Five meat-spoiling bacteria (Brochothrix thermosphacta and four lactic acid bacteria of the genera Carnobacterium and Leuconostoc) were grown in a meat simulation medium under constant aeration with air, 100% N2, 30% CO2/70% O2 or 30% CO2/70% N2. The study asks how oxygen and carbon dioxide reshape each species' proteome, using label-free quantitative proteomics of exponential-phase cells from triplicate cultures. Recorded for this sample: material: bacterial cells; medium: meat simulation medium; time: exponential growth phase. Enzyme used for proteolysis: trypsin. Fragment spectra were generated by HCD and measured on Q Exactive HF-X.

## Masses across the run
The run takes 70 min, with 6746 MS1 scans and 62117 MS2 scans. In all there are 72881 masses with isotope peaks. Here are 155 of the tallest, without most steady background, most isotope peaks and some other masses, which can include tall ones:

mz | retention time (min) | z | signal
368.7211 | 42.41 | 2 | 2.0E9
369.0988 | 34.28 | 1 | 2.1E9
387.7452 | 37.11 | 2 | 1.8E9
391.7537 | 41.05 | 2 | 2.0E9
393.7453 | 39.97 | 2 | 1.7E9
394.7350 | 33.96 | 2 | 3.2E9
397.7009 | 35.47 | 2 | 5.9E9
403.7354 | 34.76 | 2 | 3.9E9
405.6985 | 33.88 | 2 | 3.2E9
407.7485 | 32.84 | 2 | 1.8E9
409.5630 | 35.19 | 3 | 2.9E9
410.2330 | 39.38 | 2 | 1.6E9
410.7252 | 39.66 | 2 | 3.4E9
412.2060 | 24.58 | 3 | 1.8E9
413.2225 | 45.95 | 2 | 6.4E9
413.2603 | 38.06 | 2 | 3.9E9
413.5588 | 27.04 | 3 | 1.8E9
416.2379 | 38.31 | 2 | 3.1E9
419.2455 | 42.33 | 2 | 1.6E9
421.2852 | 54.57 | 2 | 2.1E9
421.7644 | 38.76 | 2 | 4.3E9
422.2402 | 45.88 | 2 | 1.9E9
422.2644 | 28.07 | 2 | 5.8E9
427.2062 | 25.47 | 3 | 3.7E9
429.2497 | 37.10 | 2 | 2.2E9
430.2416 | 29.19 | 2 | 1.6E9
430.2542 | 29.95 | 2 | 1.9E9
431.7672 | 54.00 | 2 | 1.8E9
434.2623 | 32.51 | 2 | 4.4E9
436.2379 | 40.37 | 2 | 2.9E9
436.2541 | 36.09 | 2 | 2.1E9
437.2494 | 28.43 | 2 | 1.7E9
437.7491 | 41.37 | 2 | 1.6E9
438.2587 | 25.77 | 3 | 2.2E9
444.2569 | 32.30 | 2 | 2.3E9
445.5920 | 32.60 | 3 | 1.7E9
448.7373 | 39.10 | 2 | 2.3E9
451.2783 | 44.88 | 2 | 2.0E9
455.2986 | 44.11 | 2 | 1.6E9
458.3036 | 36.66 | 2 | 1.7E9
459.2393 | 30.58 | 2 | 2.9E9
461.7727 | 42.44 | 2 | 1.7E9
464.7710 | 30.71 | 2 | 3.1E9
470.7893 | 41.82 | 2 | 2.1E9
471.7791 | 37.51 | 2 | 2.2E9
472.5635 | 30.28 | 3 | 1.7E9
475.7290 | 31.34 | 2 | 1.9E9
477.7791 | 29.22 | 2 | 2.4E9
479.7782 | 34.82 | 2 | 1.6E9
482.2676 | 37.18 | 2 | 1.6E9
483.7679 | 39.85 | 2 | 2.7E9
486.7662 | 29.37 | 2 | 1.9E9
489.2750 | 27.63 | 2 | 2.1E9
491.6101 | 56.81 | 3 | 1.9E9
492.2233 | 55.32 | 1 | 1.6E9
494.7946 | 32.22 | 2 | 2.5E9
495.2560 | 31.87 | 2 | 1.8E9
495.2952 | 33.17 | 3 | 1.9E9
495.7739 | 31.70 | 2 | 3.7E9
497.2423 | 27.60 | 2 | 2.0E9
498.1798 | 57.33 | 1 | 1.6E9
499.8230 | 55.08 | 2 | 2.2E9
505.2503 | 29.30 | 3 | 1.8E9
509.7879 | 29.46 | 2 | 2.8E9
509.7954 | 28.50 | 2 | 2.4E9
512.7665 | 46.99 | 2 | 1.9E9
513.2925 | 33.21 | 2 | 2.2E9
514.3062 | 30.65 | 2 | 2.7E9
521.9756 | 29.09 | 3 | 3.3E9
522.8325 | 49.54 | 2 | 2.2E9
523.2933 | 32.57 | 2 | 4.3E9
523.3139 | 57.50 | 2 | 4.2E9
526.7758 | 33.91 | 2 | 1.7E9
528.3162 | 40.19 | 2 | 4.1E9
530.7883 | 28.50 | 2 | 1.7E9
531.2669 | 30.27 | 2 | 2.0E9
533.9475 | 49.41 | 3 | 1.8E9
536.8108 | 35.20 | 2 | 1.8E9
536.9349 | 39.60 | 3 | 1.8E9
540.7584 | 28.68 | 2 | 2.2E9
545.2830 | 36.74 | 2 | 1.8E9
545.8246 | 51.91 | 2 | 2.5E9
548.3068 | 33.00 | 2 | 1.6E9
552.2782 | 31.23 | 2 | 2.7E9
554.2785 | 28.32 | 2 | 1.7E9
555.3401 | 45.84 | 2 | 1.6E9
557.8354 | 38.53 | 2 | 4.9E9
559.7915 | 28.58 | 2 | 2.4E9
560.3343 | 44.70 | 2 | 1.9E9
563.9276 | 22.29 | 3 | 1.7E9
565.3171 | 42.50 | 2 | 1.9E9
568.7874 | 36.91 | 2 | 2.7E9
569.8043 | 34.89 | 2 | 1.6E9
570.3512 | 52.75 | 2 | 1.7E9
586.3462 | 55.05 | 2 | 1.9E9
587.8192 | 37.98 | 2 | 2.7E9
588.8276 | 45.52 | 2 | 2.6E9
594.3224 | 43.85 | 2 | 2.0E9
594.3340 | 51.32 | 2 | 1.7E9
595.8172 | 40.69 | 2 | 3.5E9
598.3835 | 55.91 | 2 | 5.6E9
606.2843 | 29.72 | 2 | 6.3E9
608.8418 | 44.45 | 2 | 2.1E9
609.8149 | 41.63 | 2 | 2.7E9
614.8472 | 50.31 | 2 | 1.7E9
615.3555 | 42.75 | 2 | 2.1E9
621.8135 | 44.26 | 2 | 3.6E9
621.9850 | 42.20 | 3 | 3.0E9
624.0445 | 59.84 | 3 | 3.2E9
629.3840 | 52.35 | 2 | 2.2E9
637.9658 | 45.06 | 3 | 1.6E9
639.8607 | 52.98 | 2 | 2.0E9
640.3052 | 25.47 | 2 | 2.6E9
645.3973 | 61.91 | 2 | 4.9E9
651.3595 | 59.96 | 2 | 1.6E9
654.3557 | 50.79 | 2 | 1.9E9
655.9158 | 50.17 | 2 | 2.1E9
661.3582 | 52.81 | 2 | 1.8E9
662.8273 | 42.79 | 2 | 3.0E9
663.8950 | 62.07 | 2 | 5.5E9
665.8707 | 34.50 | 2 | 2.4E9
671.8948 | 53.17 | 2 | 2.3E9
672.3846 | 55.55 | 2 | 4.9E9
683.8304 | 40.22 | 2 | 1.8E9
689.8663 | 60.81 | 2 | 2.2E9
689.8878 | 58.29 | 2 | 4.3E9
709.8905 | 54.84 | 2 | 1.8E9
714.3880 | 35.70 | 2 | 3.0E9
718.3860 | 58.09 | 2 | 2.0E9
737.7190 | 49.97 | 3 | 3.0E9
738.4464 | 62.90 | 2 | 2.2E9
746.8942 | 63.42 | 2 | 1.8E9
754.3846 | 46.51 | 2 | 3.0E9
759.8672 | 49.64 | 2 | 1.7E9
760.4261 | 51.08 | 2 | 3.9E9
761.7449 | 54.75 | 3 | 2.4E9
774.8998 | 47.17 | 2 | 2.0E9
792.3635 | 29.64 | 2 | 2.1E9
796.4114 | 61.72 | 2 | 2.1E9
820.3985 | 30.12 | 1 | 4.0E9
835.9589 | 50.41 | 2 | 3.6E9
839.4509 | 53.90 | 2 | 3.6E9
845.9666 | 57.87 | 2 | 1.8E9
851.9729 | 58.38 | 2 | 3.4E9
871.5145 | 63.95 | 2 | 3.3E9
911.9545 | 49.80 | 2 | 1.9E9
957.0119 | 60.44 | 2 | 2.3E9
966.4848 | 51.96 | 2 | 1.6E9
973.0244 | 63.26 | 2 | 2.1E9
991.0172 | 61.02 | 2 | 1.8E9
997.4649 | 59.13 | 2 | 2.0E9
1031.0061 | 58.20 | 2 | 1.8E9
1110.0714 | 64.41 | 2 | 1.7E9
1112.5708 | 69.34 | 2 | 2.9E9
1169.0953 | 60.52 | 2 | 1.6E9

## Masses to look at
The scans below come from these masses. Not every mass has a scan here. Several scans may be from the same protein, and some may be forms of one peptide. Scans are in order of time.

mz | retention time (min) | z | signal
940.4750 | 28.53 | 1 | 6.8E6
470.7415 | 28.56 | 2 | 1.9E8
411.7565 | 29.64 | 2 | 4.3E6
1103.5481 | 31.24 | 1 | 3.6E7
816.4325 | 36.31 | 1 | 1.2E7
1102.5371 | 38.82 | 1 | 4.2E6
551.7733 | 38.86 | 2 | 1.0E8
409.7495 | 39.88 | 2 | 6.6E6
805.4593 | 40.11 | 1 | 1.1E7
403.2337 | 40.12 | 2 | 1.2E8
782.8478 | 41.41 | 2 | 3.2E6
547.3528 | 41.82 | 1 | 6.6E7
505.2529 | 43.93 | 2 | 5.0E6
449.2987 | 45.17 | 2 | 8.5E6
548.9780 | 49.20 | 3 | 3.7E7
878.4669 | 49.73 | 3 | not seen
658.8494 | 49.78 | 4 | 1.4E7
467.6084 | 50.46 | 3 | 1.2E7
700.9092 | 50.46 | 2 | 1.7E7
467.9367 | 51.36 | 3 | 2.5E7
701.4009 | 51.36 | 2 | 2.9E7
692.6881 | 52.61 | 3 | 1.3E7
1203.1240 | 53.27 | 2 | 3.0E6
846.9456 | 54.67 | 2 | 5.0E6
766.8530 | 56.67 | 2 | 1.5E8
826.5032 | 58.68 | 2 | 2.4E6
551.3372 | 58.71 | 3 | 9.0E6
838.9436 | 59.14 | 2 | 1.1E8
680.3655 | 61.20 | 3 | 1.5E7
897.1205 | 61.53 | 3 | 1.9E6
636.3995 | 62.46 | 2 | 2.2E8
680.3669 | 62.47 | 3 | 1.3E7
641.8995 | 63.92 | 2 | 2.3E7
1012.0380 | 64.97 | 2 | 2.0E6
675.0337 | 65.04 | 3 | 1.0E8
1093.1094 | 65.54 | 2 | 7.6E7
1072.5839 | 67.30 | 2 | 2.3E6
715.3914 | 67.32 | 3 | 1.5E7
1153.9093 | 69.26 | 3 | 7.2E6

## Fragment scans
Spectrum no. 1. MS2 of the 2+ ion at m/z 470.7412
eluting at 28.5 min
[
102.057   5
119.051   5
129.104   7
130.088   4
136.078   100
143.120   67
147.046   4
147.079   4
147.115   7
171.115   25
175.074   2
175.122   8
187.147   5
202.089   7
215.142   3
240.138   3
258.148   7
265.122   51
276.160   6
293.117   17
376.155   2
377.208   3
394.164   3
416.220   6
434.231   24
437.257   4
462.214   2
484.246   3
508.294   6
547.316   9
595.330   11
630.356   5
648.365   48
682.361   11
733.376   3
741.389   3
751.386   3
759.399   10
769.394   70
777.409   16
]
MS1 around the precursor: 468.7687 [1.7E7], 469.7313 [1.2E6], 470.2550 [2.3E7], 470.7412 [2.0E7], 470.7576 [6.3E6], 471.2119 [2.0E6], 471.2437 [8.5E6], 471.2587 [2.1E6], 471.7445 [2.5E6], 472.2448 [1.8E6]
Fragment annotation:
136.078 imm. Y
265.122 a2
648.365 y6
434.231 y4
293.117 b2
777.409 y7
759.399 y7-18
547.316 y5
258.148 y2-18
129.104 y1-18
147.115 y1
416.220 y4-18
276.160 y2
187.147 internal-TI-28
102.057 imm. E
630.356 y6-18
130.088 y1-17
377.208 y3
394.164 b3
215.142 internal-TI
376.155 b3-18
ID: YETIGTEK - almost certain, 99%
From: Fe-S cluster assembly protein SufD (sufD, A0A5F0MEG0)
Another precursor seems to contribute: AVSSSAYVR/2 at m/z 470.26, with b2 171.115, y1 175.122, y3 437.257, y4 508.294, y5 595.330, y6 682.361, y7 769.394

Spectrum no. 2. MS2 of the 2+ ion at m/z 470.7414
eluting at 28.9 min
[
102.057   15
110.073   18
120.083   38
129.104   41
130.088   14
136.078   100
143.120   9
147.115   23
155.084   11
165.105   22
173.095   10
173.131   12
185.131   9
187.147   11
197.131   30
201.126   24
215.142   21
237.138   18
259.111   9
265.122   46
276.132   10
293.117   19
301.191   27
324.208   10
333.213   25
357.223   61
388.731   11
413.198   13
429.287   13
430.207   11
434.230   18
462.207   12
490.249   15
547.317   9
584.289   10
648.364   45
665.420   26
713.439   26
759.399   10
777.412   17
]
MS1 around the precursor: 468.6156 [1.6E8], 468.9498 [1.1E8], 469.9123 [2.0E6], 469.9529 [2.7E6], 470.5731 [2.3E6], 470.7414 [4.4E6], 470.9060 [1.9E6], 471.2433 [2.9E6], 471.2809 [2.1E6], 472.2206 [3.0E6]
The same precursor as scan 1 and at about the same time. The peaks in common include that scan's b2, y1, y4, y5, y6 and y7.
Fragment annotation:
136.078 imm. Y
265.122 a2
648.364 y6
129.104 y1-18
147.115 y1
293.117 b2
434.230 y4
777.412 y7
102.057 imm. E
130.088 y1-17
759.399 y7-18
547.317 y5
ID: YETIGTEK - almost certain, 99%
From: Fe-S cluster assembly protein SufD (sufD, A0A5F0MEG0)

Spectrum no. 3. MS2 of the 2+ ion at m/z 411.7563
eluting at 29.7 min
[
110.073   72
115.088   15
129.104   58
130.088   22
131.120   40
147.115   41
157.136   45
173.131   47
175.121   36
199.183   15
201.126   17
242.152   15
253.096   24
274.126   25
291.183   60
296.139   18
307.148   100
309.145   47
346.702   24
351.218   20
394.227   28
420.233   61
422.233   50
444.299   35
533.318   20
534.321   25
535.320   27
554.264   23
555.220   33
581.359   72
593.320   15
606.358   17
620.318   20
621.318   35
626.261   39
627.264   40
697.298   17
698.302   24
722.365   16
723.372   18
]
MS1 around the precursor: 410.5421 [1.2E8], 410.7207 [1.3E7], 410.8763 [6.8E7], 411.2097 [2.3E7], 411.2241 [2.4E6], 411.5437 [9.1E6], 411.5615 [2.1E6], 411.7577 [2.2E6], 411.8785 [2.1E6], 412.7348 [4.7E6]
Fragment annotation:
110.073 imm. H
581.359 y5
291.183 y5^2
175.121 y1
444.299 y4
346.702 y6-17^2
351.218 a3
242.152 b2
ID: LQHGVIR - more likely than not, 80%
From: Fe-S cluster assembly protein SufD (sufD, A0A5F0MEG0), if the peptide is right

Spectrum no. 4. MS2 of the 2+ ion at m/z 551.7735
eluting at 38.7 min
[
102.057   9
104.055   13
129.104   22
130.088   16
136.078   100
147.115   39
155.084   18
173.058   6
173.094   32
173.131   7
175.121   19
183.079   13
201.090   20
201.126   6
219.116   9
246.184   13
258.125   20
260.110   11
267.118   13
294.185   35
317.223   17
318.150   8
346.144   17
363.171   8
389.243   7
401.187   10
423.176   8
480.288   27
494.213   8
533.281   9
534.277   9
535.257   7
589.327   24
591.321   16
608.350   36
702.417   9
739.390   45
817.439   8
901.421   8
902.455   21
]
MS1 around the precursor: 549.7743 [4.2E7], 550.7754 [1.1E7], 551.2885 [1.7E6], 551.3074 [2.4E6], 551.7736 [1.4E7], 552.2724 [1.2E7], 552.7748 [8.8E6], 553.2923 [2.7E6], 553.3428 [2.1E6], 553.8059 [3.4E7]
Fragment annotation:
136.078 imm. Y
739.390 y6
147.115 y1
608.350 y5
173.094 a2
480.288 y4
129.104 y1-18
902.455 y7
201.090 b2
346.144 b3-18
317.223 y3
591.321 y5-17
130.088 y1-17
183.079 b2-18
246.184 y2
104.055 imm. M
260.110 internal-MQ
102.057 a1
494.213 internal-AYMQ
363.171 internal-QYA
423.176 internal-YMQ
ID: EAYMQYAVK - almost certain, 99%
From: Fe-S cluster assembly protein SufD (sufD, A0A5F0MEG0)
Another precursor seems to contribute: DGNDLAEIEK/2 at m/z 552.27, with b2 173.058, y3 389.243, y5 589.327, y6 702.417, y7 817.439

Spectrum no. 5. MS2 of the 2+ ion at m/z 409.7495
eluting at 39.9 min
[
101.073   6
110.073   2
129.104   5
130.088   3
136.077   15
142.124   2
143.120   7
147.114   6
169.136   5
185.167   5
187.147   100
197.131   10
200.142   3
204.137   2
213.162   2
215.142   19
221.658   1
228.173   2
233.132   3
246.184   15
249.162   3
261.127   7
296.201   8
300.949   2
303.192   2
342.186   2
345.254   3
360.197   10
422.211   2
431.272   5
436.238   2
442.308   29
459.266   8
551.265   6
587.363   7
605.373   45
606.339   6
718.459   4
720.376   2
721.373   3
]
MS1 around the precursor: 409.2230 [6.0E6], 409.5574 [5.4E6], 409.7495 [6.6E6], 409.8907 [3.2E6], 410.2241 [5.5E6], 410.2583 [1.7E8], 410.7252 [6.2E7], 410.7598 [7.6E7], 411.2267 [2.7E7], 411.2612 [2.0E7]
Fragment annotation:
147.114 y1
606.339 y6
129.104 y1-18
185.167 a2
130.088 y1-17
422.211 y4
213.162 b2
204.137 y2
ID: IVAISMGK - highly likely, 90%
From: Fe-S cluster assembly protein SufD (sufD, A0A5F0MEG0)

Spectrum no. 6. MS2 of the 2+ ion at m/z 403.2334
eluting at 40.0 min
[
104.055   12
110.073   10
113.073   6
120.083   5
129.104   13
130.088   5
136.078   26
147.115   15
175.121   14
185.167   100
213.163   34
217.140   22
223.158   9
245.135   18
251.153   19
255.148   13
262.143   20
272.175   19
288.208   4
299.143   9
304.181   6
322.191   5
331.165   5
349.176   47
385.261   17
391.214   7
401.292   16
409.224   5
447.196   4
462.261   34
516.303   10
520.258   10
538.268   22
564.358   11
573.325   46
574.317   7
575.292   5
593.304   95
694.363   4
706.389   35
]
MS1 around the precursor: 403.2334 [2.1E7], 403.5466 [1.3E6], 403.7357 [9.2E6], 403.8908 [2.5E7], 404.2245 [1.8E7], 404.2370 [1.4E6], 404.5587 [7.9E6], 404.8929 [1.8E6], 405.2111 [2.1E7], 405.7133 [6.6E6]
Fragment annotation:
185.167 a2
593.304 y5
349.176 y3
706.389 y6
462.261 y4
213.163 b2
217.140 internal-LM-28
262.143 y2
245.135 internal-LM
147.115 y1
129.104 y1-18
104.055 imm. M
130.088 y1-17
331.165 y3-18
575.292 y5-18
447.196 internal-MLSD
ID: VLMLSDK - almost certain, 99%
From: Fe-S cluster assembly protein SufD (sufD, A0A5F0MEG0)
Another precursor seems to contribute: HLASEVGMLPR/3 at m/z 403.89, with y1 175.121, b2 251.153, y2 272.175, b3 322.191, y3 385.261, b4 409.224, y4 516.303, b5 538.268, y5 573.325, b7 694.363

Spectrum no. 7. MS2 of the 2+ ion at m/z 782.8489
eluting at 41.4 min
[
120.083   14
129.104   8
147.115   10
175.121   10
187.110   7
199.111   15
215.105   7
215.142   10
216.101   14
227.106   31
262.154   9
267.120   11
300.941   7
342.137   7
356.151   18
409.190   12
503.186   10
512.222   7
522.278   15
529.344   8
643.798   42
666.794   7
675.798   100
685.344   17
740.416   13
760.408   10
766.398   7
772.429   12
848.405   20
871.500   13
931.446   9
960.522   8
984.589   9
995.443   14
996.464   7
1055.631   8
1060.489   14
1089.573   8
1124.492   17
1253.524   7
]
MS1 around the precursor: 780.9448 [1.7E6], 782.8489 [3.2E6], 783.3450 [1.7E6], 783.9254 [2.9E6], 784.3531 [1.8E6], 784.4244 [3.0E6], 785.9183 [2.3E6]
Fragment annotation:
675.798 y10^2
643.798 y10-64^2
227.106 internal-PE
848.405 y6
356.151 internal-PEE
1124.492 y8
685.344 y5
522.278 y4
199.111 internal-PE-28
995.443 y7
1060.489 y8-64
409.190 y3
175.121 y1
503.186 internal-PEEM(+15.99)
931.446 y7-64
262.154 y2
342.137 internal-DPE
1253.524 y9
666.794 y10-18^2
187.110 a2
215.105 b2
ID: VDPEEM(+15.99)YYLM(+15.99)SR - almost certain, 99%
From: Fe-S cluster assembly protein SufD (sufD, A0A5F0MEG0)

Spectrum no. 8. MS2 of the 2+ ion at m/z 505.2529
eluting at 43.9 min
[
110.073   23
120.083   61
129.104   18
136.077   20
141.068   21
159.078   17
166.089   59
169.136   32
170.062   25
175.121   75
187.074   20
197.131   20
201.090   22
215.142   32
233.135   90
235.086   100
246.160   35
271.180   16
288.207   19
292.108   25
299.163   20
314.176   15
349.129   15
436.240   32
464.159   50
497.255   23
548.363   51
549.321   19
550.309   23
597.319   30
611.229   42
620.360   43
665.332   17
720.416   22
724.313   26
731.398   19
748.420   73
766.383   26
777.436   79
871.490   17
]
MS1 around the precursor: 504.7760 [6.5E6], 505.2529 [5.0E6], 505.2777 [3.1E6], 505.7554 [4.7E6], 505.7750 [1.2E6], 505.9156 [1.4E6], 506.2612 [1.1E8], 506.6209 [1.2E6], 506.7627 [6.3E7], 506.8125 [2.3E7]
Fragment annotation: -
ID: not identified

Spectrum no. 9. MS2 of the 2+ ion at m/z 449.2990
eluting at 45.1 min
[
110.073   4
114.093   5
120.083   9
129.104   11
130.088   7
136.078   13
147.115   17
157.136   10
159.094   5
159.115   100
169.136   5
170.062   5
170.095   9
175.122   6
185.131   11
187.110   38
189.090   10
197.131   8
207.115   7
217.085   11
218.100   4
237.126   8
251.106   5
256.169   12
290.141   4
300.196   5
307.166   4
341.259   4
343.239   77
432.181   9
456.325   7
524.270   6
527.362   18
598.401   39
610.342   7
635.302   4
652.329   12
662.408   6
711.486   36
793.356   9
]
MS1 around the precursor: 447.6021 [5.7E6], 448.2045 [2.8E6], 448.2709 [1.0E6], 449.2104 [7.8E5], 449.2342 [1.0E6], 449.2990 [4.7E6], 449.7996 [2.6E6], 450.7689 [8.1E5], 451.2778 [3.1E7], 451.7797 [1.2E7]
Fragment annotation:
159.115 a2
343.239 y3
598.401 y6
187.110 b2
711.486 y7
527.362 y5
147.115 y1
256.169 internal-IAA
185.131 internal-IA
129.104 y1-18
157.136 internal-IA-28
197.131 internal-PV
456.325 y4
130.088 y1-17
300.196 b3
169.136 internal-PV-28
ID: SVIAAIPVK - almost certain, 99%
From: Fe-S cluster assembly protein SufD (sufD, A0A5F0MEG0)

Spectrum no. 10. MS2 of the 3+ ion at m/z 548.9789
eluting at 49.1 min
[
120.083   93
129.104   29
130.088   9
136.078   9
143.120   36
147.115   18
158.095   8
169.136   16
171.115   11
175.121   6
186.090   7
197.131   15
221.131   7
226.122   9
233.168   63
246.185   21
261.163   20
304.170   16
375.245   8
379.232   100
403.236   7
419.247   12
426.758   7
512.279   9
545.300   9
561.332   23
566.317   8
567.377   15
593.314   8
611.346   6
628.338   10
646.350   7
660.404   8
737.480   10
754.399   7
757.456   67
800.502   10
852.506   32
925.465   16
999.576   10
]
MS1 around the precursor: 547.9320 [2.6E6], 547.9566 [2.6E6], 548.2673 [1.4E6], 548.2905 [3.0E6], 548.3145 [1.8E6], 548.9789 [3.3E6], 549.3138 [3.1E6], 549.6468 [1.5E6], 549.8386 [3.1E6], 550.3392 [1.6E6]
Fragment annotation:
120.083 imm. F
852.506 y8
129.104 y1-18
147.115 y1
999.576 y9
628.338 b6-18
737.480 y7
130.088 y1-17
226.122 b2-18
545.300 b5
646.350 b6
426.758 y8^2
ID: DKSTLTFN(+0.98)GIGHIIK - highly likely, 90%
From: Fe-S cluster assembly protein SufD (sufD, A0A5F0MEG0)

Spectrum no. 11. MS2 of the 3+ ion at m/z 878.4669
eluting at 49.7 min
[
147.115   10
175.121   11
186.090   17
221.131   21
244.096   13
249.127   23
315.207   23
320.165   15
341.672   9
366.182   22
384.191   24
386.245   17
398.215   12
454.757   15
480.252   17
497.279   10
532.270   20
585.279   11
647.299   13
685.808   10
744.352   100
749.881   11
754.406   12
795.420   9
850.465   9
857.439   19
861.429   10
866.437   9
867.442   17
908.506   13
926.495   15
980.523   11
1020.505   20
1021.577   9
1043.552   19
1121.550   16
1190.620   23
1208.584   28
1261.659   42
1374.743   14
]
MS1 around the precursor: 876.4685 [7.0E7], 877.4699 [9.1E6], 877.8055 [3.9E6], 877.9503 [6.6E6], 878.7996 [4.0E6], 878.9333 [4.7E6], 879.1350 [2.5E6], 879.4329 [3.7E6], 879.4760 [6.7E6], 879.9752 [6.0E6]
Fragment annotation:
454.757 b9^2
926.495 y10
908.506 b9
398.215 b8^2
754.406 y8
175.121 y1
585.279 b6
795.420 b8
341.672 b7^2
ID: ARGDANPILLIDENDVTAGHAASVGR at M+1 - highly likely, 85% / ARGDANPLLLIDENDVTAGHAASVGR at M+1 - less likely, 5%
These differ only by I and L, which have the same mass.
From: Fe-S cluster assembly protein SufD (sufD, A0A5F0MEG0)

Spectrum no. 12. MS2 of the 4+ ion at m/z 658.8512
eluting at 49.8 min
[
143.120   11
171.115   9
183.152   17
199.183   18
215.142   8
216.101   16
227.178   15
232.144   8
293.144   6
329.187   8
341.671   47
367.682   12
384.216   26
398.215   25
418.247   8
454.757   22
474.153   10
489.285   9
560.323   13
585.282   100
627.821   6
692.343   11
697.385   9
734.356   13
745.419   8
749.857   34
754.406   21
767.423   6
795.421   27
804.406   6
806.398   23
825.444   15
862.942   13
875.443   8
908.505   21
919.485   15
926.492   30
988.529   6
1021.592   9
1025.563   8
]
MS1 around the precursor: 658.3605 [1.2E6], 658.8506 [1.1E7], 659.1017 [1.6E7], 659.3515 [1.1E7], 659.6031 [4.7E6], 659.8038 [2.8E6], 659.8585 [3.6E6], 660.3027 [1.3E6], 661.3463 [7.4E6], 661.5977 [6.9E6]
Fragment annotation:
585.282 b6
341.671 b7^2
749.857 y15^2
926.492 y10
795.421 b8
398.215 b8^2
806.398 y16^2
454.757 b9^2
754.406 y8
908.505 b9
199.183 internal-IL-28
825.444 y9
919.485 y18^2
227.178 internal-IL
862.942 y17^2
560.323 y6
692.343 y14^2
474.153 internal-DEND
489.285 y5
697.385 y7
1021.592 b10
1025.563 y11
232.144 y2
418.247 y4
329.187 internal-VTAG
293.144 b6^2
627.821 y13^2
767.423 a8
ID: ARGDANPILLIDENDVTAGHAASVGR - highly likely, 95%
From: Fe-S cluster assembly protein SufD (sufD, A0A5F0MEG0)

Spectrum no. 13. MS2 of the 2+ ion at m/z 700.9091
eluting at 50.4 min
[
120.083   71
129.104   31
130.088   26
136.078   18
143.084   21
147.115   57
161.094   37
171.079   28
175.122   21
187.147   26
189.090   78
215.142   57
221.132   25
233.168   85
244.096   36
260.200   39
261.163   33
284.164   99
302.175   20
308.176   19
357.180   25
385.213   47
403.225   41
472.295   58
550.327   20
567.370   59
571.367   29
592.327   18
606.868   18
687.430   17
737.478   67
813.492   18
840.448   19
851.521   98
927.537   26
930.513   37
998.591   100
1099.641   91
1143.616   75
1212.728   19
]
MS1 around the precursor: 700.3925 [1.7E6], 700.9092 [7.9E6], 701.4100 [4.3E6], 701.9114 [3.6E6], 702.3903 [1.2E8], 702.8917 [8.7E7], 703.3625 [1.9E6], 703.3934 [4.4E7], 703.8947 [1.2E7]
Fragment annotation:
998.591 y9
284.164 b3-18
851.521 y8
1099.641 y10
189.090 b2
120.083 imm. F
737.478 y7
567.370 y5
147.115 y1
215.142 internal-TL
385.213 b4-18
403.225 b4
260.200 y2
161.094 a2
129.104 y1-18
171.079 b2-18
130.088 y1-17
187.147 internal-TL-28
302.175 b3
550.327 y10^2
1212.728 y11
308.176 internal-IGH
606.868 y11^2
ID: STLTFNGIGHIIK - almost certain, 99%
From: Fe-S cluster assembly protein SufD (sufD, A0A5F0MEG0)

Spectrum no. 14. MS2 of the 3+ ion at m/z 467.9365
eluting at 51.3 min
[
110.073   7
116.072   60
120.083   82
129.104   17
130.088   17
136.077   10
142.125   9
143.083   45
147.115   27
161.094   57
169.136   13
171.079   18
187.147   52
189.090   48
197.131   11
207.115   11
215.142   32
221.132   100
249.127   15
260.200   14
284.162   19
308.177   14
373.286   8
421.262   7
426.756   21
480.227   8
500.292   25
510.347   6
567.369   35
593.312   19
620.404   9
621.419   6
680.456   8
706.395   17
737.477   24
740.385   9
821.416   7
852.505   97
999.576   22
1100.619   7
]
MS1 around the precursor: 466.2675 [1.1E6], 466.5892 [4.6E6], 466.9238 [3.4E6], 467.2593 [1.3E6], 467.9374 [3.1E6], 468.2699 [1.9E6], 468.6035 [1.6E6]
Relative to scan 13, the neutral mass is about 0.98 Da heavier. The peaks in common include that scan's b2, y1, y2, y5 and y7. Shifted by that mass: that scan's y8 to 852.505, y9 to 999.576, y10 to 1100.619.
Fragment annotation:
221.132 internal-TF-28
852.505 y8
120.083 imm. F
161.094 a2
187.147 y3^2
189.090 b2
567.369 y5
215.142 internal-TL
147.115 y1
500.292 y9^2
737.477 y7
999.576 y9
426.756 y8^2
284.162 b3-18
171.079 b2-18
129.104 y1-18
130.088 y1-17
249.127 internal-TF
260.200 y2
308.177 internal-IGH
197.131 internal-TL-18
680.456 y6
373.286 y3
110.073 imm. H
421.262 internal-IGHI
1100.619 y10
510.347 y4
ID: STLTFN(+0.98)GIGHIIK - almost certain, 99%
From: Fe-S cluster assembly protein SufD (sufD, A0A5F0MEG0)

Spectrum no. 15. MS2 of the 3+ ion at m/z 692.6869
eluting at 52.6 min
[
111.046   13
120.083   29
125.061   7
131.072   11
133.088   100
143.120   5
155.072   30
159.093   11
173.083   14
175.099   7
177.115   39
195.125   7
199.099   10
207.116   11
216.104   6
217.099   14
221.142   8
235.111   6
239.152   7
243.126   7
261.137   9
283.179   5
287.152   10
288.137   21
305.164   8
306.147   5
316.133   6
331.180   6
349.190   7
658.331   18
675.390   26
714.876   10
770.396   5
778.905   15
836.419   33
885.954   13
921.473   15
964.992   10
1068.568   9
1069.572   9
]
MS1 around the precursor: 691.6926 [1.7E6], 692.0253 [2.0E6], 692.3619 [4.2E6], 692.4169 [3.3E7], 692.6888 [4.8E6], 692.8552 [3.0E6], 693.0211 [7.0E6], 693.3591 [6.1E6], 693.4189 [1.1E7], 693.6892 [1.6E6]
Fragment annotation:
836.419 y14^2
120.083 imm. F
288.137 b3-18
658.331 y11^2
921.473 y16^2
778.905 y13^2
217.099 b2-18
885.954 y15^2
207.116 a2
714.876 y12^2
964.992 y17^2
235.111 b2
770.396 y13-17^2
306.147 b3
ID: FSAVDQLGEATTTYFNRR - highly likely, 90%
From: Fe-S cluster assembly protein SufD (sufD, A0A5F0MEG0)

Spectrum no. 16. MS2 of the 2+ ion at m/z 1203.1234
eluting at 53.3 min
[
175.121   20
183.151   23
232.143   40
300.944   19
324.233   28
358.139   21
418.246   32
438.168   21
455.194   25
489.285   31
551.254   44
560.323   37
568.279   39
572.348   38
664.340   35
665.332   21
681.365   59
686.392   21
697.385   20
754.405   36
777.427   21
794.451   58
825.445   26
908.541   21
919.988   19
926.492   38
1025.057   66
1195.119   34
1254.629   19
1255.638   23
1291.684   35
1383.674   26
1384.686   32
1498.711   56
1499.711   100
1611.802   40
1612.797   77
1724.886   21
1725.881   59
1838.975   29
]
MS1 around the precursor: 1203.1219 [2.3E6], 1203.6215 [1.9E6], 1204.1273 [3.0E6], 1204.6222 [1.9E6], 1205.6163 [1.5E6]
Relative to scan 12, this peptide measures about 227.14 Da lighter. Recurring here: scan 12's y2, y4, y5, y6, y7, y8, y9 and y10. Moved by the same mass: scan 12's b6 to 358.139 (b4 here), b8 to 568.279 (b6 here), b9 to 681.365 (b7 here), b10 to 794.451 (b8 here).
Fragment annotation:
1499.711 y15 13C
1612.797 y16 13C
681.365 b7
794.451 b8
1498.711 y15
551.254 b6-17
1611.802 y16
232.143 y2
568.279 b6
926.492 y10
560.323 y6
754.405 y8
664.340 b7-17
418.246 y4
1384.686 y14 13C
489.285 y5
324.233 internal-PIL
825.445 y9
1383.674 y14
455.194 b5
1255.638 y13 13C
358.139 b4
1724.886 y17
438.168 b5-17
777.427 b8-17
175.121 y1
697.385 y7
1254.629 y13
ID: GDANPILLIDENDVTAGHAASVGR - highly likely, 95%
From: Fe-S cluster assembly protein SufD (sufD, A0A5F0MEG0)

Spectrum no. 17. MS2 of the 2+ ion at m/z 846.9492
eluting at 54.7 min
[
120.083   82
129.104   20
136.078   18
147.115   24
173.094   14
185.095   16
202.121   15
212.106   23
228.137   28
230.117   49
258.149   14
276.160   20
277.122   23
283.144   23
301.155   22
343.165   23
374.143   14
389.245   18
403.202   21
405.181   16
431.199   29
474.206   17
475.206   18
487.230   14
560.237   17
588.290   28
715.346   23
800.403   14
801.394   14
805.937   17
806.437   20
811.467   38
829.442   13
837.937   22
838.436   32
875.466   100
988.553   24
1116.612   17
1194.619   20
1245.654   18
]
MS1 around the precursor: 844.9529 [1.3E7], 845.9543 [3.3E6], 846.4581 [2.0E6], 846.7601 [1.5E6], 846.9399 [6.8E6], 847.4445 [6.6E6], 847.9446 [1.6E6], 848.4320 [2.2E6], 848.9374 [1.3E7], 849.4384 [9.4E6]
Fragment annotation:
875.466 y7
120.083 imm. F
230.117 b2
811.467 y7-64
838.436 precursor-17^2
431.199 b4-17
988.553 y8
147.115 y1
212.106 b2-18
277.122 internal-FE
283.144 b3-18
837.937 precursor-18^2
301.155 b3
276.160 y2
129.104 y1-18
389.245 y3
1245.654 y10
1116.612 y9
560.237 b5-17
405.181 internal-FEQ
202.121 a2
173.094 internal-TA
801.394 b7-17
487.230 internal-LPM(+15.99)E
374.143 internal-PM(+15.99)E
800.403 b7-18
258.149 y2-18
ID: QTAFEQLPM(+15.99)ELIEK - highly likely, 90%
From: Fe-S cluster assembly protein SufD (sufD, A0A5F0MEG0)

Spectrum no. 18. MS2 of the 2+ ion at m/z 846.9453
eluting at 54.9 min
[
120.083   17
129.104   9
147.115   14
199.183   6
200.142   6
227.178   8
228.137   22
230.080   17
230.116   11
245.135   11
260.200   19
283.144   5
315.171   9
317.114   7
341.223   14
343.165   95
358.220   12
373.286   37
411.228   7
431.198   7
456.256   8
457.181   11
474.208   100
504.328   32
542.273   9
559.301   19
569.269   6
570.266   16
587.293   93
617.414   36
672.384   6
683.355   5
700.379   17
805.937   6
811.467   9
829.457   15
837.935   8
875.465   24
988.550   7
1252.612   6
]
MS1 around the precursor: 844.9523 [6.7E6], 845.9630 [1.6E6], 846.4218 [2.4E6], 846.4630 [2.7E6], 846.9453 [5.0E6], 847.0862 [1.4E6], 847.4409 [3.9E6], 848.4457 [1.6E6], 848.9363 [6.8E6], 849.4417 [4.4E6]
The same precursor as scan 17 and at about the same time. Shared peaks include that scan's b2, y1, y7 and y8.
Fragment annotation:
875.465 y7
120.083 imm. F
147.115 y1
230.116 b2
837.935 precursor-18^2
988.550 y8
431.198 b4-17
283.144 b3-18
ID: QTAFEQLPM(+15.99)ELIEK - highly likely, 90%
From: Fe-S cluster assembly protein SufD (sufD, A0A5F0MEG0)

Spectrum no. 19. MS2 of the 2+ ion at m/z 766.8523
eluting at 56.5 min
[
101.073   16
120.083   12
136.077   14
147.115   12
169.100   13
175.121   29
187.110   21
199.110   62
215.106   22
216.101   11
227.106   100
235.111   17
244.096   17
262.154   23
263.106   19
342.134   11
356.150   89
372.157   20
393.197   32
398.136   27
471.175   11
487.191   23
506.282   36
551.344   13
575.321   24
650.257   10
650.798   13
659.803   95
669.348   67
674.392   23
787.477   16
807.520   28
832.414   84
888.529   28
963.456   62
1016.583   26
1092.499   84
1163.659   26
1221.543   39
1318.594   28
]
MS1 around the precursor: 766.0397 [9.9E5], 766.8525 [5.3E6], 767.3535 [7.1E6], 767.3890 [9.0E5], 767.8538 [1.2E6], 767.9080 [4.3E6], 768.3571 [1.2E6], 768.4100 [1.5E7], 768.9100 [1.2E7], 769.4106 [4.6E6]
Compared with scan 7, this peptide measures about 31.99 Da lighter. Shared peaks include scan 7's b2, y1 and y2. Shifted by that mass, divided by the ion's charge: that scan's y7 to 963.456, y8 to 1092.499, y9 to 1221.543, y10^2 to 659.803.
Fragment annotation:
227.106 internal-PE
659.803 y10^2
356.150 internal-PEE
832.414 y6
1092.499 y8
669.348 y5
963.456 y7
199.110 internal-PE-28
1221.543 y9
506.282 y4
393.197 y3
175.121 y1
1318.594 y10
487.191 internal-PEEM
262.154 y2
215.106 b2
187.110 a2
136.077 imm. Y
650.798 y10-18^2
342.134 internal-DPE
471.175 internal-DPEE
650.257 internal-PEEMY
ID: VDPEEMYYLMSR - almost certain, 99%
From: Fe-S cluster assembly protein SufD (sufD, A0A5F0MEG0)

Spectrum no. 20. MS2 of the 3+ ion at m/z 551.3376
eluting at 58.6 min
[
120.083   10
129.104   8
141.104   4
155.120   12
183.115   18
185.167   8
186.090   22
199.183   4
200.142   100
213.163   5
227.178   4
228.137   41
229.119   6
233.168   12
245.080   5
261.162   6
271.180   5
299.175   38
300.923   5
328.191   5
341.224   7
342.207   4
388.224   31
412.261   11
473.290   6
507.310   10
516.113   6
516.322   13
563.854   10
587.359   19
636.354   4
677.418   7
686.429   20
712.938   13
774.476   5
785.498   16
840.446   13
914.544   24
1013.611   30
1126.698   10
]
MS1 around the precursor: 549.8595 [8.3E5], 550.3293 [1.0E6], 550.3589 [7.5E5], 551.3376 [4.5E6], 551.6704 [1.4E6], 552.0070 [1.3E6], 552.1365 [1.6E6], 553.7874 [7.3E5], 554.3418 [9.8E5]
Fragment annotation:
200.142 a2
228.137 b2
299.175 b3
388.224 y4
1013.611 y10
914.544 y9
186.090 internal-AN
686.429 y7
587.359 y6
785.498 y8
516.322 y5
712.938 y14^2
412.261 internal-LANI
1126.698 y11
507.310 y10^2
563.854 y11^2
129.104 y1-18
185.167 internal-IV-28
341.224 internal-NII
677.418 y13^2
229.119 internal-VE
213.163 internal-IV
271.180 a3
328.191 internal-VEV
227.178 internal-II
199.183 internal-II-28
342.207 internal-IVE
ID: NLANIIVEVVAKPGSK - almost certain, 98%
From: Fe-S cluster assembly protein SufD (sufD, A0A5F0MEG0)

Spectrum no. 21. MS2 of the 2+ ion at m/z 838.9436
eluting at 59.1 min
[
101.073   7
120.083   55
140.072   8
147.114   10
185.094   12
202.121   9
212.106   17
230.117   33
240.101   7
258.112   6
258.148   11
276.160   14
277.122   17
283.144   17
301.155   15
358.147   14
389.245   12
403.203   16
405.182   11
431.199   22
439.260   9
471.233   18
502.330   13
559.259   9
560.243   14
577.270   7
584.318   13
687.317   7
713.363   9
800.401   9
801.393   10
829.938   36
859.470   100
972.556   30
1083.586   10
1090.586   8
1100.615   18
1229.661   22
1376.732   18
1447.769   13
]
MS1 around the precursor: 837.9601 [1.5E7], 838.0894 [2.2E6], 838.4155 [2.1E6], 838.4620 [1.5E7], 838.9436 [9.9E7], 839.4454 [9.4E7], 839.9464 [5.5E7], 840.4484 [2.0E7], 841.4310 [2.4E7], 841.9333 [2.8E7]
Against scan 18, the neutral mass is about 16.00 Da lighter. The peaks in common include scan 18's b2 and y1. Moved by the same mass: scan 18's y7 to 859.470, y8 to 972.556.
Fragment annotation:
859.470 y7
120.083 imm. F
829.938 precursor-18^2
230.117 b2
972.556 y8
431.199 b4-17
1229.661 y10
471.233 internal-LPME
1100.615 y9
1376.732 y11
277.122 internal-FE
212.106 b2-18
283.144 b3-18
301.155 b3
560.243 b5-17
358.147 internal-PME
276.160 y2
1447.769 y12
584.318 internal-PMELI
502.330 y4
389.245 y3
405.182 internal-FEQ
258.148 y2-18
1083.586 y9-17
147.114 y1
801.393 b7-17
800.401 b7-18
202.121 a2
559.259 b5-18
713.363 internal-PMELIE
101.073 a1
240.101 internal-EQ-18
577.270 b5
687.317 b6-18
258.112 internal-EQ
ID: QTAFEQLPMELIEK - almost certain, 99%
From: Fe-S cluster assembly protein SufD (sufD, A0A5F0MEG0)

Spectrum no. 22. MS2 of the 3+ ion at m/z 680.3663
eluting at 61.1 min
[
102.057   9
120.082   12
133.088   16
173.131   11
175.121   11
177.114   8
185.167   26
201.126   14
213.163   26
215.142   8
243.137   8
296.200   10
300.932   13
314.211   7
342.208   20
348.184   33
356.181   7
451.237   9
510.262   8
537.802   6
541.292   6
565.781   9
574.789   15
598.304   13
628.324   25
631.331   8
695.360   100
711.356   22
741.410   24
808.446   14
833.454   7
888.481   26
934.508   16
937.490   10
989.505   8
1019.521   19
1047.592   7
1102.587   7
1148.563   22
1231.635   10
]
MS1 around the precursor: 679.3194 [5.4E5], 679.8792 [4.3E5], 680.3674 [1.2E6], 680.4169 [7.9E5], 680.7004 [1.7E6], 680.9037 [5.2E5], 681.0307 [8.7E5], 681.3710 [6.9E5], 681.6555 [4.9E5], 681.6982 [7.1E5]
Fragment annotation:
695.360 y5
348.184 y5^2
808.446 y6
201.126 b2
598.304 y4
120.082 imm. F
173.131 a2
175.121 y1
937.490 y7
1231.635 b11
102.057 imm. E
451.237 y3
989.505 b9
243.137 internal-LE
215.142 internal-LE-28
1102.587 b10
ID: LSM(+15.99)LDKIDGLELPFFER - almost certain, 98%
From: Fe-S cluster assembly protein SufD (sufD, A0A5F0MEG0)

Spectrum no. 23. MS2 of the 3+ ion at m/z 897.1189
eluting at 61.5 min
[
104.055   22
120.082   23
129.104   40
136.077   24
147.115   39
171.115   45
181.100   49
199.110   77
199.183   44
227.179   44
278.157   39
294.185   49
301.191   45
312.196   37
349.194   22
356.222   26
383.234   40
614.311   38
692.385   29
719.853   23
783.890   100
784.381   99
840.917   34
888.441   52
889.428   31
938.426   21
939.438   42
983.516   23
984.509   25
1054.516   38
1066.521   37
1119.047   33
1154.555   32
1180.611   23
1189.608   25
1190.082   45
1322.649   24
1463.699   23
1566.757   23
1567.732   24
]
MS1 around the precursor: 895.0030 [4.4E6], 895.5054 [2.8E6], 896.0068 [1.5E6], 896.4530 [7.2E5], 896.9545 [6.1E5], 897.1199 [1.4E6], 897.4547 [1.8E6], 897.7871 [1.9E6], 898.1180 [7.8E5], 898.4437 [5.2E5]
Fragment annotation:
199.110 b2
181.100 b2-18
294.185 b3-18
301.191 y3
171.115 a2
129.104 y1-18
383.234 b4
147.115 y1
312.196 b3
983.516 b10
120.082 imm. F
104.055 imm. M
ID: PTIAAETEAVMLANEFIDDKNDGPK - highly likely, 90%
From: Fe-S cluster assembly protein SufD (sufD, A0A5F0MEG0)

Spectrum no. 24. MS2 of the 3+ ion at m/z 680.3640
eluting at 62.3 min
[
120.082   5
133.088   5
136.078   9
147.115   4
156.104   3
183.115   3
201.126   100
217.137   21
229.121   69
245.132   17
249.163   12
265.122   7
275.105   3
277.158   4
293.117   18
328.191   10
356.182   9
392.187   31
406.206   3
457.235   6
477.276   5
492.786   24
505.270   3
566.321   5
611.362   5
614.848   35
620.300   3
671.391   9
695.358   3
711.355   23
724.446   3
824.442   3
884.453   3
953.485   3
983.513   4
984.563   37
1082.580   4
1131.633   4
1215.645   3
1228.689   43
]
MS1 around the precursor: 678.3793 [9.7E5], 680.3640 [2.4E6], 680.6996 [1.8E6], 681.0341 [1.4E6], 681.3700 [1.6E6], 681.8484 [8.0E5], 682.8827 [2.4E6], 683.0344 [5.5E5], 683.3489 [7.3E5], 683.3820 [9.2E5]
Fragment annotation:
201.126 b2
711.355 y5
356.182 y5^2
120.082 imm. F
1215.645 b11
824.442 y6
953.485 y7
183.115 b2-18
ID: LSMLDKIDGLELP(+15.99)FFER - less likely, 35%
From: Fe-S cluster assembly protein SufD (sufD, A0A5F0MEG0), if the peptide is right

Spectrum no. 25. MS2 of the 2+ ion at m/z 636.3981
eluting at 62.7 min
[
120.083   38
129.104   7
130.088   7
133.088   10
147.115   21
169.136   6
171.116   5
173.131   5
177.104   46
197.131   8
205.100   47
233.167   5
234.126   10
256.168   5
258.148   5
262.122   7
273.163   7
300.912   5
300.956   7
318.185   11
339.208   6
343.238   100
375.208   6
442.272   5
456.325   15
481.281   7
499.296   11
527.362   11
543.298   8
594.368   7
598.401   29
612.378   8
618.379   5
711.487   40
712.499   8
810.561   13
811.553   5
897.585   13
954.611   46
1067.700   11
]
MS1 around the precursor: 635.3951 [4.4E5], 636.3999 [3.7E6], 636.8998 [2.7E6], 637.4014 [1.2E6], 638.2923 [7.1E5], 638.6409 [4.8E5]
Against scan 9, this peptide measures about 374.20 Da heavier. Recurring here: scan 9's y1, y3, y4, y5, y6 and y7.
Fragment annotation:
343.238 y3
205.100 b2
177.104 a2
954.611 y10
711.487 y7
120.083 imm. F
598.401 y6
147.115 y1
456.325 y4
810.561 y8
897.585 y9
318.185 b3
1067.700 y11
527.362 y5
197.131 internal-PV
543.298 b6-18
129.104 y1-18
130.088 y1-17
169.136 internal-PV-28
375.208 b4
171.116 internal-LG
256.168 internal-IAA
258.148 internal-LGS
ID: GFLGSVIAAIPVK - almost certain, 99%
From: Fe-S cluster assembly protein SufD (sufD, A0A5F0MEG0)

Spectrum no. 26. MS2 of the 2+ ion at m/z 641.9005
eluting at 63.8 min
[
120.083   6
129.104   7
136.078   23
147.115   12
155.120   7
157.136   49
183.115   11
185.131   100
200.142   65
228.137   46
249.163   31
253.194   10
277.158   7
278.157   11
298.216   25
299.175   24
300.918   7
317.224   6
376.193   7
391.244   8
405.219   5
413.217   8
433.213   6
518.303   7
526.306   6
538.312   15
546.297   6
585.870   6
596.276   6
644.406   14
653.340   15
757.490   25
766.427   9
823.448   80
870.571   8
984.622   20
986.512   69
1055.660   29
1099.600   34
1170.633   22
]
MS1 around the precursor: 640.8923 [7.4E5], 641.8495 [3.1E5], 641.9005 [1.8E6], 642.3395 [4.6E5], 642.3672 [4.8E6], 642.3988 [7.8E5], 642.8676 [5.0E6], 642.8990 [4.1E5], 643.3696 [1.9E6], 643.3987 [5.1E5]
Against scan 20, the neutral mass is about 369.20 Da lighter. Recurring here: scan 20's b2 and b3. Moved by the same mass: scan 20's y5 to 147.115 (y1 here), y7 to 317.224 (y3 here), y10 to 644.406 (y6 here), y11 to 757.490 (y7 here).
Fragment annotation:
200.142 a2
228.137 b2
1055.660 y10
757.490 y7
299.175 b3
984.622 y9
644.406 y6
147.115 y1
870.571 y8
413.217 b4
129.104 y1-18
317.224 y3
526.306 b5
ID: NLANIIVEVVAK - almost certain, 99%
From: Fe-S cluster assembly protein SufD (sufD, A0A5F0MEG0)

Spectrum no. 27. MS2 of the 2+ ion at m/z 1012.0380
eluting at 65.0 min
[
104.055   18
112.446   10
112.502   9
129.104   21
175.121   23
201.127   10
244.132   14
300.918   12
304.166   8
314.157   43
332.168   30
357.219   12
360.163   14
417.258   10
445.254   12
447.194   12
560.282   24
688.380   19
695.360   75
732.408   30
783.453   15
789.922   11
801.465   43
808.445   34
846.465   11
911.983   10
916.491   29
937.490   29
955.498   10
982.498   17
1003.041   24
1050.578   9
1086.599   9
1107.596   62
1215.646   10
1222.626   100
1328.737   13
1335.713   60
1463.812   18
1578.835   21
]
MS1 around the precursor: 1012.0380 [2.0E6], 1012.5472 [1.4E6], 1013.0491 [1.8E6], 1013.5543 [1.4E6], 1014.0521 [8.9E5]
Against scan 22, this peptide measures about 16.02 Da lighter. Shared peaks include scan 22's b2, y1, y5, y6 and y7. Shifted by that mass: that scan's b11 to 1215.646.
Fragment annotation:
1222.626 y10
695.360 y5
1107.596 y9
1335.713 y11
314.157 b3-18
801.465 b7
808.445 y6
732.408 y12^2
332.168 b3
916.491 b8
937.490 y7
1003.041 precursor-18^2
560.282 b5
175.121 y1
1578.835 y13
688.380 b6
104.055 imm. M
1463.812 y12
783.453 b7-18
244.132 internal-DK
360.163 internal-MLD
1328.737 b12
445.254 b4
447.194 internal-SMLD
357.219 internal-LDK
789.922 y13^2
846.465 y14^2
911.983 y15^2
417.258 a4
955.498 y16^2
201.127 b2
1215.646 b11
1050.578 y8
1086.599 b10
304.166 y2
ID: LSMLDKIDGLELPFFER - highly likely, 90%
From: Fe-S cluster assembly protein SufD (sufD, A0A5F0MEG0)

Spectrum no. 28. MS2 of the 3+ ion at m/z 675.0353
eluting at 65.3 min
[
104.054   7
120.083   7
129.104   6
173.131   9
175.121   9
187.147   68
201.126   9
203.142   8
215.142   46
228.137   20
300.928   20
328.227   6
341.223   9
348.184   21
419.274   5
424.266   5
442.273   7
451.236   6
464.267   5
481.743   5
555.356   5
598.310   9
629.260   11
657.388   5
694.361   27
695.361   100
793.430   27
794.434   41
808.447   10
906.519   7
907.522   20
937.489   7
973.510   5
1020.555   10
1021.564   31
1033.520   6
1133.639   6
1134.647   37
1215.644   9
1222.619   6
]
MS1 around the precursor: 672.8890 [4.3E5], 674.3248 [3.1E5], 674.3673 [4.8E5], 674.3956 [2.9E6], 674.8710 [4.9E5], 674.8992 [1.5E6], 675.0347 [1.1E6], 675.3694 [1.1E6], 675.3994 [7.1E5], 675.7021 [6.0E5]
The same neutral mass as scan 27, at another charge and at about the same time. Recurring here: that scan's b2, b11, y1, y5, y6, y7 and y10.
Fragment annotation:
695.361 y5
348.184 y5^2
808.447 y6
175.121 y1
598.310 y4
201.126 b2
173.131 a2
1215.644 b11
120.083 imm. F
937.489 y7
104.054 imm. M
451.236 y3
1222.619 y10
973.510 b9
ID: LSMLDKIDGLELPFFER - almost certain, 99%
From: Fe-S cluster assembly protein SufD (sufD, A0A5F0MEG0)
Another precursor seems to contribute: TILNLVTEAFAR/2 at m/z 674.40, with b2 215.142, b3 328.227, b4 442.273, y4 464.267, b5 555.356, y6 694.361, y7 793.430, y8 906.519, y9 1020.555, y10 1133.639

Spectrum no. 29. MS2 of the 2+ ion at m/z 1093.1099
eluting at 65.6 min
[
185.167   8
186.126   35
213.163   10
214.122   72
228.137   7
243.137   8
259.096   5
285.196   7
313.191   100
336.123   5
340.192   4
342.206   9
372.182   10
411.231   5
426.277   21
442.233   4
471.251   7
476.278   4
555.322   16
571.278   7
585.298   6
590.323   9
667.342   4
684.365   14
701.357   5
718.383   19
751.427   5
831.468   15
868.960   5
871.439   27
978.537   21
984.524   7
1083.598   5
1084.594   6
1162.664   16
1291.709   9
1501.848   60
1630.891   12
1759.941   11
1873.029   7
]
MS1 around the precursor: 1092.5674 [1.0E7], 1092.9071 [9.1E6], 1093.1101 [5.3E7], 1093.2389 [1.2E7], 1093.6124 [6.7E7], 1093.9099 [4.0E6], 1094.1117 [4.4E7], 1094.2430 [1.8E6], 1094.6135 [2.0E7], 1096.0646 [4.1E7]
Fragment annotation:
313.191 b3
214.122 b2
1501.848 y13
186.126 a2
978.537 y8
426.277 b4
718.383 y6
555.322 b5
1162.664 y10
831.468 y7
684.365 b6
1630.891 y14
1759.941 y15
213.163 internal-VI
372.182 internal-IEE
342.206 internal-VIE
590.323 y5
1291.709 y11
185.167 internal-VI-28
243.137 internal-IE
1873.029 y16
471.251 internal-VIEE
285.196 a3
1084.594 precursor-17^2
411.231 internal-PLEA
751.427 y13^2
701.357 y6-17
259.096 internal-EE
340.192 internal-EPL
667.342 b6-17
476.278 y4
ID: NVVIEEPLEALFIQNSEIK - almost certain, 99%
From: Fe-S cluster assembly protein SufD (sufD, A0A5F0MEG0)

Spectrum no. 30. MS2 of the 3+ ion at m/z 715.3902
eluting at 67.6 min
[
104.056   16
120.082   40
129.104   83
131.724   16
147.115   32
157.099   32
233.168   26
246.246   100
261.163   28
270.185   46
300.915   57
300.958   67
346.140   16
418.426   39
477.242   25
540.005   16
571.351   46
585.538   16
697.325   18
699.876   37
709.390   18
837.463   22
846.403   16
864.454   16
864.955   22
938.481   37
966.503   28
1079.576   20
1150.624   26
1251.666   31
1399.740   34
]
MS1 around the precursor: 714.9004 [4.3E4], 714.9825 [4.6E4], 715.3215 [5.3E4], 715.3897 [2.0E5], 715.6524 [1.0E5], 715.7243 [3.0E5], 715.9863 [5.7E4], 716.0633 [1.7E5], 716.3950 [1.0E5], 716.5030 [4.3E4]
Fragment annotation:
129.104 a2
270.185 b3
571.351 y5
120.082 imm. F
699.876 y12^2
157.099 b2
147.115 y1
1251.666 y11
261.163 internal-IF
966.503 y8
1150.624 y10
233.168 internal-IF-28
477.242 internal-IFTD
864.955 y15^2 13C
837.463 y7
1079.576 y9
709.390 precursor-18^3
864.454 y15^2
ID: GVIFTDIFTALEEHPDLVK - almost certain, 99%
From: Fe-S cluster assembly protein SufD (sufD, A0A5F0MEG0)

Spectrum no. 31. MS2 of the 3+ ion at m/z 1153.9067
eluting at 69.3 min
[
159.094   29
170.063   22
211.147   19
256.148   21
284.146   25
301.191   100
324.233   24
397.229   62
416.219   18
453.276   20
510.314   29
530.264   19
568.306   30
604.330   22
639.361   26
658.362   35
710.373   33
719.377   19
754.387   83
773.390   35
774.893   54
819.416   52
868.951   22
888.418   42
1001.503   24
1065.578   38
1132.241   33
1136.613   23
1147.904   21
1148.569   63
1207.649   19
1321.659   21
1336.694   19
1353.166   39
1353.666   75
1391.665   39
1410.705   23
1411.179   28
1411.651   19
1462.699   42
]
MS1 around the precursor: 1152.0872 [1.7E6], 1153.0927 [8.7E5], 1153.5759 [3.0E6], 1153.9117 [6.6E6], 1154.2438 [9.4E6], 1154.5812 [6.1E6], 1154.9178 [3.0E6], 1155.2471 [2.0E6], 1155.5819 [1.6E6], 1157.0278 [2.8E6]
Fragment annotation:
301.191 y3
754.387 b6
1353.666 y25^2 13C
1148.569 y10
397.229 b3
888.418 y8
1462.699 y13
1353.166 y25^2
1391.665 y12
1065.578 b9
658.362 y6
773.390 y7
1132.241 precursor-64^3
159.094 imm. W
510.314 b4
639.361 b5
284.146 b2
1001.503 y9
1136.613 b10
256.148 a2
1147.904 precursor-17^3
530.264 y5
1207.649 b11
1336.694 b12
416.219 y4
ID: PWLLEDPTIAAETEAVM(+15.99)LANEFIDDKNDGPK at M+1 - about even, 45% / WPLLEDPTIAAETEAVM(+15.99)LANEFIDDKNDGPK at M+1 - less likely, 25%
These differ by one swap of neighbours.

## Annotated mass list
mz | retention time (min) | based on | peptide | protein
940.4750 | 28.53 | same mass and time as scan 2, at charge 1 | YETIGTEK | sufD
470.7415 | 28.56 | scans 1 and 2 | YETIGTEK | sufD
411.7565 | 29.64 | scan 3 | LQHGVIR (uncertain) | sufD, if the peptide is right
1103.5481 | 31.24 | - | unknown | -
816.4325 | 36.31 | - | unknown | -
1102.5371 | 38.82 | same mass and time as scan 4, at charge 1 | EAYMQYAVK | sufD
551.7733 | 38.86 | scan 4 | EAYMQYAVK | sufD
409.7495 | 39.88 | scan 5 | IVAISMGK | sufD
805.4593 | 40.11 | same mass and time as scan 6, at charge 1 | VLMLSDK | sufD
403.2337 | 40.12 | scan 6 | VLMLSDK | sufD
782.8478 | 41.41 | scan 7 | VDPEEM(+15.99)YYLM(+15.99)SR | sufD
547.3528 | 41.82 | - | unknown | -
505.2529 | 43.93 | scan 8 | unknown | -
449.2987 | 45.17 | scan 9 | SVIAAIPVK | sufD
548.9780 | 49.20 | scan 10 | DKSTLTFN(+0.98)GIGHIIK | sufD
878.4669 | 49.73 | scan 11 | ARGDANPILLIDENDVTAGHAASVGR at M+1 | sufD
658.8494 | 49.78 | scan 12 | ARGDANPILLIDENDVTAGHAASVGR | sufD
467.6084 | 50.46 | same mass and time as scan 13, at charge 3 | STLTFNGIGHIIK | sufD
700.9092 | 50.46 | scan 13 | STLTFNGIGHIIK | sufD
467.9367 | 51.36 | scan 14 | STLTFN(+0.98)GIGHIIK | sufD
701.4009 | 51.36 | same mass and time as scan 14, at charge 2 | STLTFN(+0.98)GIGHIIK | sufD
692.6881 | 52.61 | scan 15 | FSAVDQLGEATTTYFNRR | sufD
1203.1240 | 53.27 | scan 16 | GDANPILLIDENDVTAGHAASVGR | sufD
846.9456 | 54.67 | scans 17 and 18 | QTAFEQLPM(+15.99)ELIEK | sufD
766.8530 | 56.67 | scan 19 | VDPEEMYYLMSR | sufD
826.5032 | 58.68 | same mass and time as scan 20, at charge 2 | NLANIIVEVVAKPGSK | sufD
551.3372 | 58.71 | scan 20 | NLANIIVEVVAKPGSK | sufD
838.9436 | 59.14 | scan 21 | QTAFEQLPMELIEK | sufD
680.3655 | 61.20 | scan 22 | LSM(+15.99)LDKIDGLELPFFER | sufD
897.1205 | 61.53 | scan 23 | PTIAAETEAVMLANEFIDDKNDGPK | sufD
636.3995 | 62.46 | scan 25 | GFLGSVIAAIPVK | sufD
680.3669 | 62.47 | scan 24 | LSMLDKIDGLELP(+15.99)FFER (only a guess) | sufD, if the peptide is right
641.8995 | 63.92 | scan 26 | NLANIIVEVVAK | sufD
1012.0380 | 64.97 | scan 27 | LSMLDKIDGLELPFFER | sufD
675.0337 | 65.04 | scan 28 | LSMLDKIDGLELPFFER | sufD
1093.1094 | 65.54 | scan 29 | NVVIEEPLEALFIQNSEIK | sufD
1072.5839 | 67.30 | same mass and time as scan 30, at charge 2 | GVIFTDIFTALEEHPDLVK | sufD
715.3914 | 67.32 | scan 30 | GVIFTDIFTALEEHPDLVK | sufD
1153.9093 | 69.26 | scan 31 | PWLLEDPTIAAETEAVM(+15.99)LANEFIDDKNDGPK at M+1 (only a guess) | -

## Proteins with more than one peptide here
- Scans 1, 2, 4, 5, 6, 7, 9, 10, 11, 12, 13, 14, 15, 16, 17, 18, 19, 20, 21, 22, 23, 25, 26, 27, 28, 29 and 30: 19 peptides of Fe-S cluster assembly protein SufD (sufD, A0A5F0MEG0). These scans cover residues 31-47, 59-83, 90-131, 156-174, 197-220, 223-240, 280-287, 315-329, 342-386 and 400-412 of its 428 residues. Scans 3 and 24 may belong here too.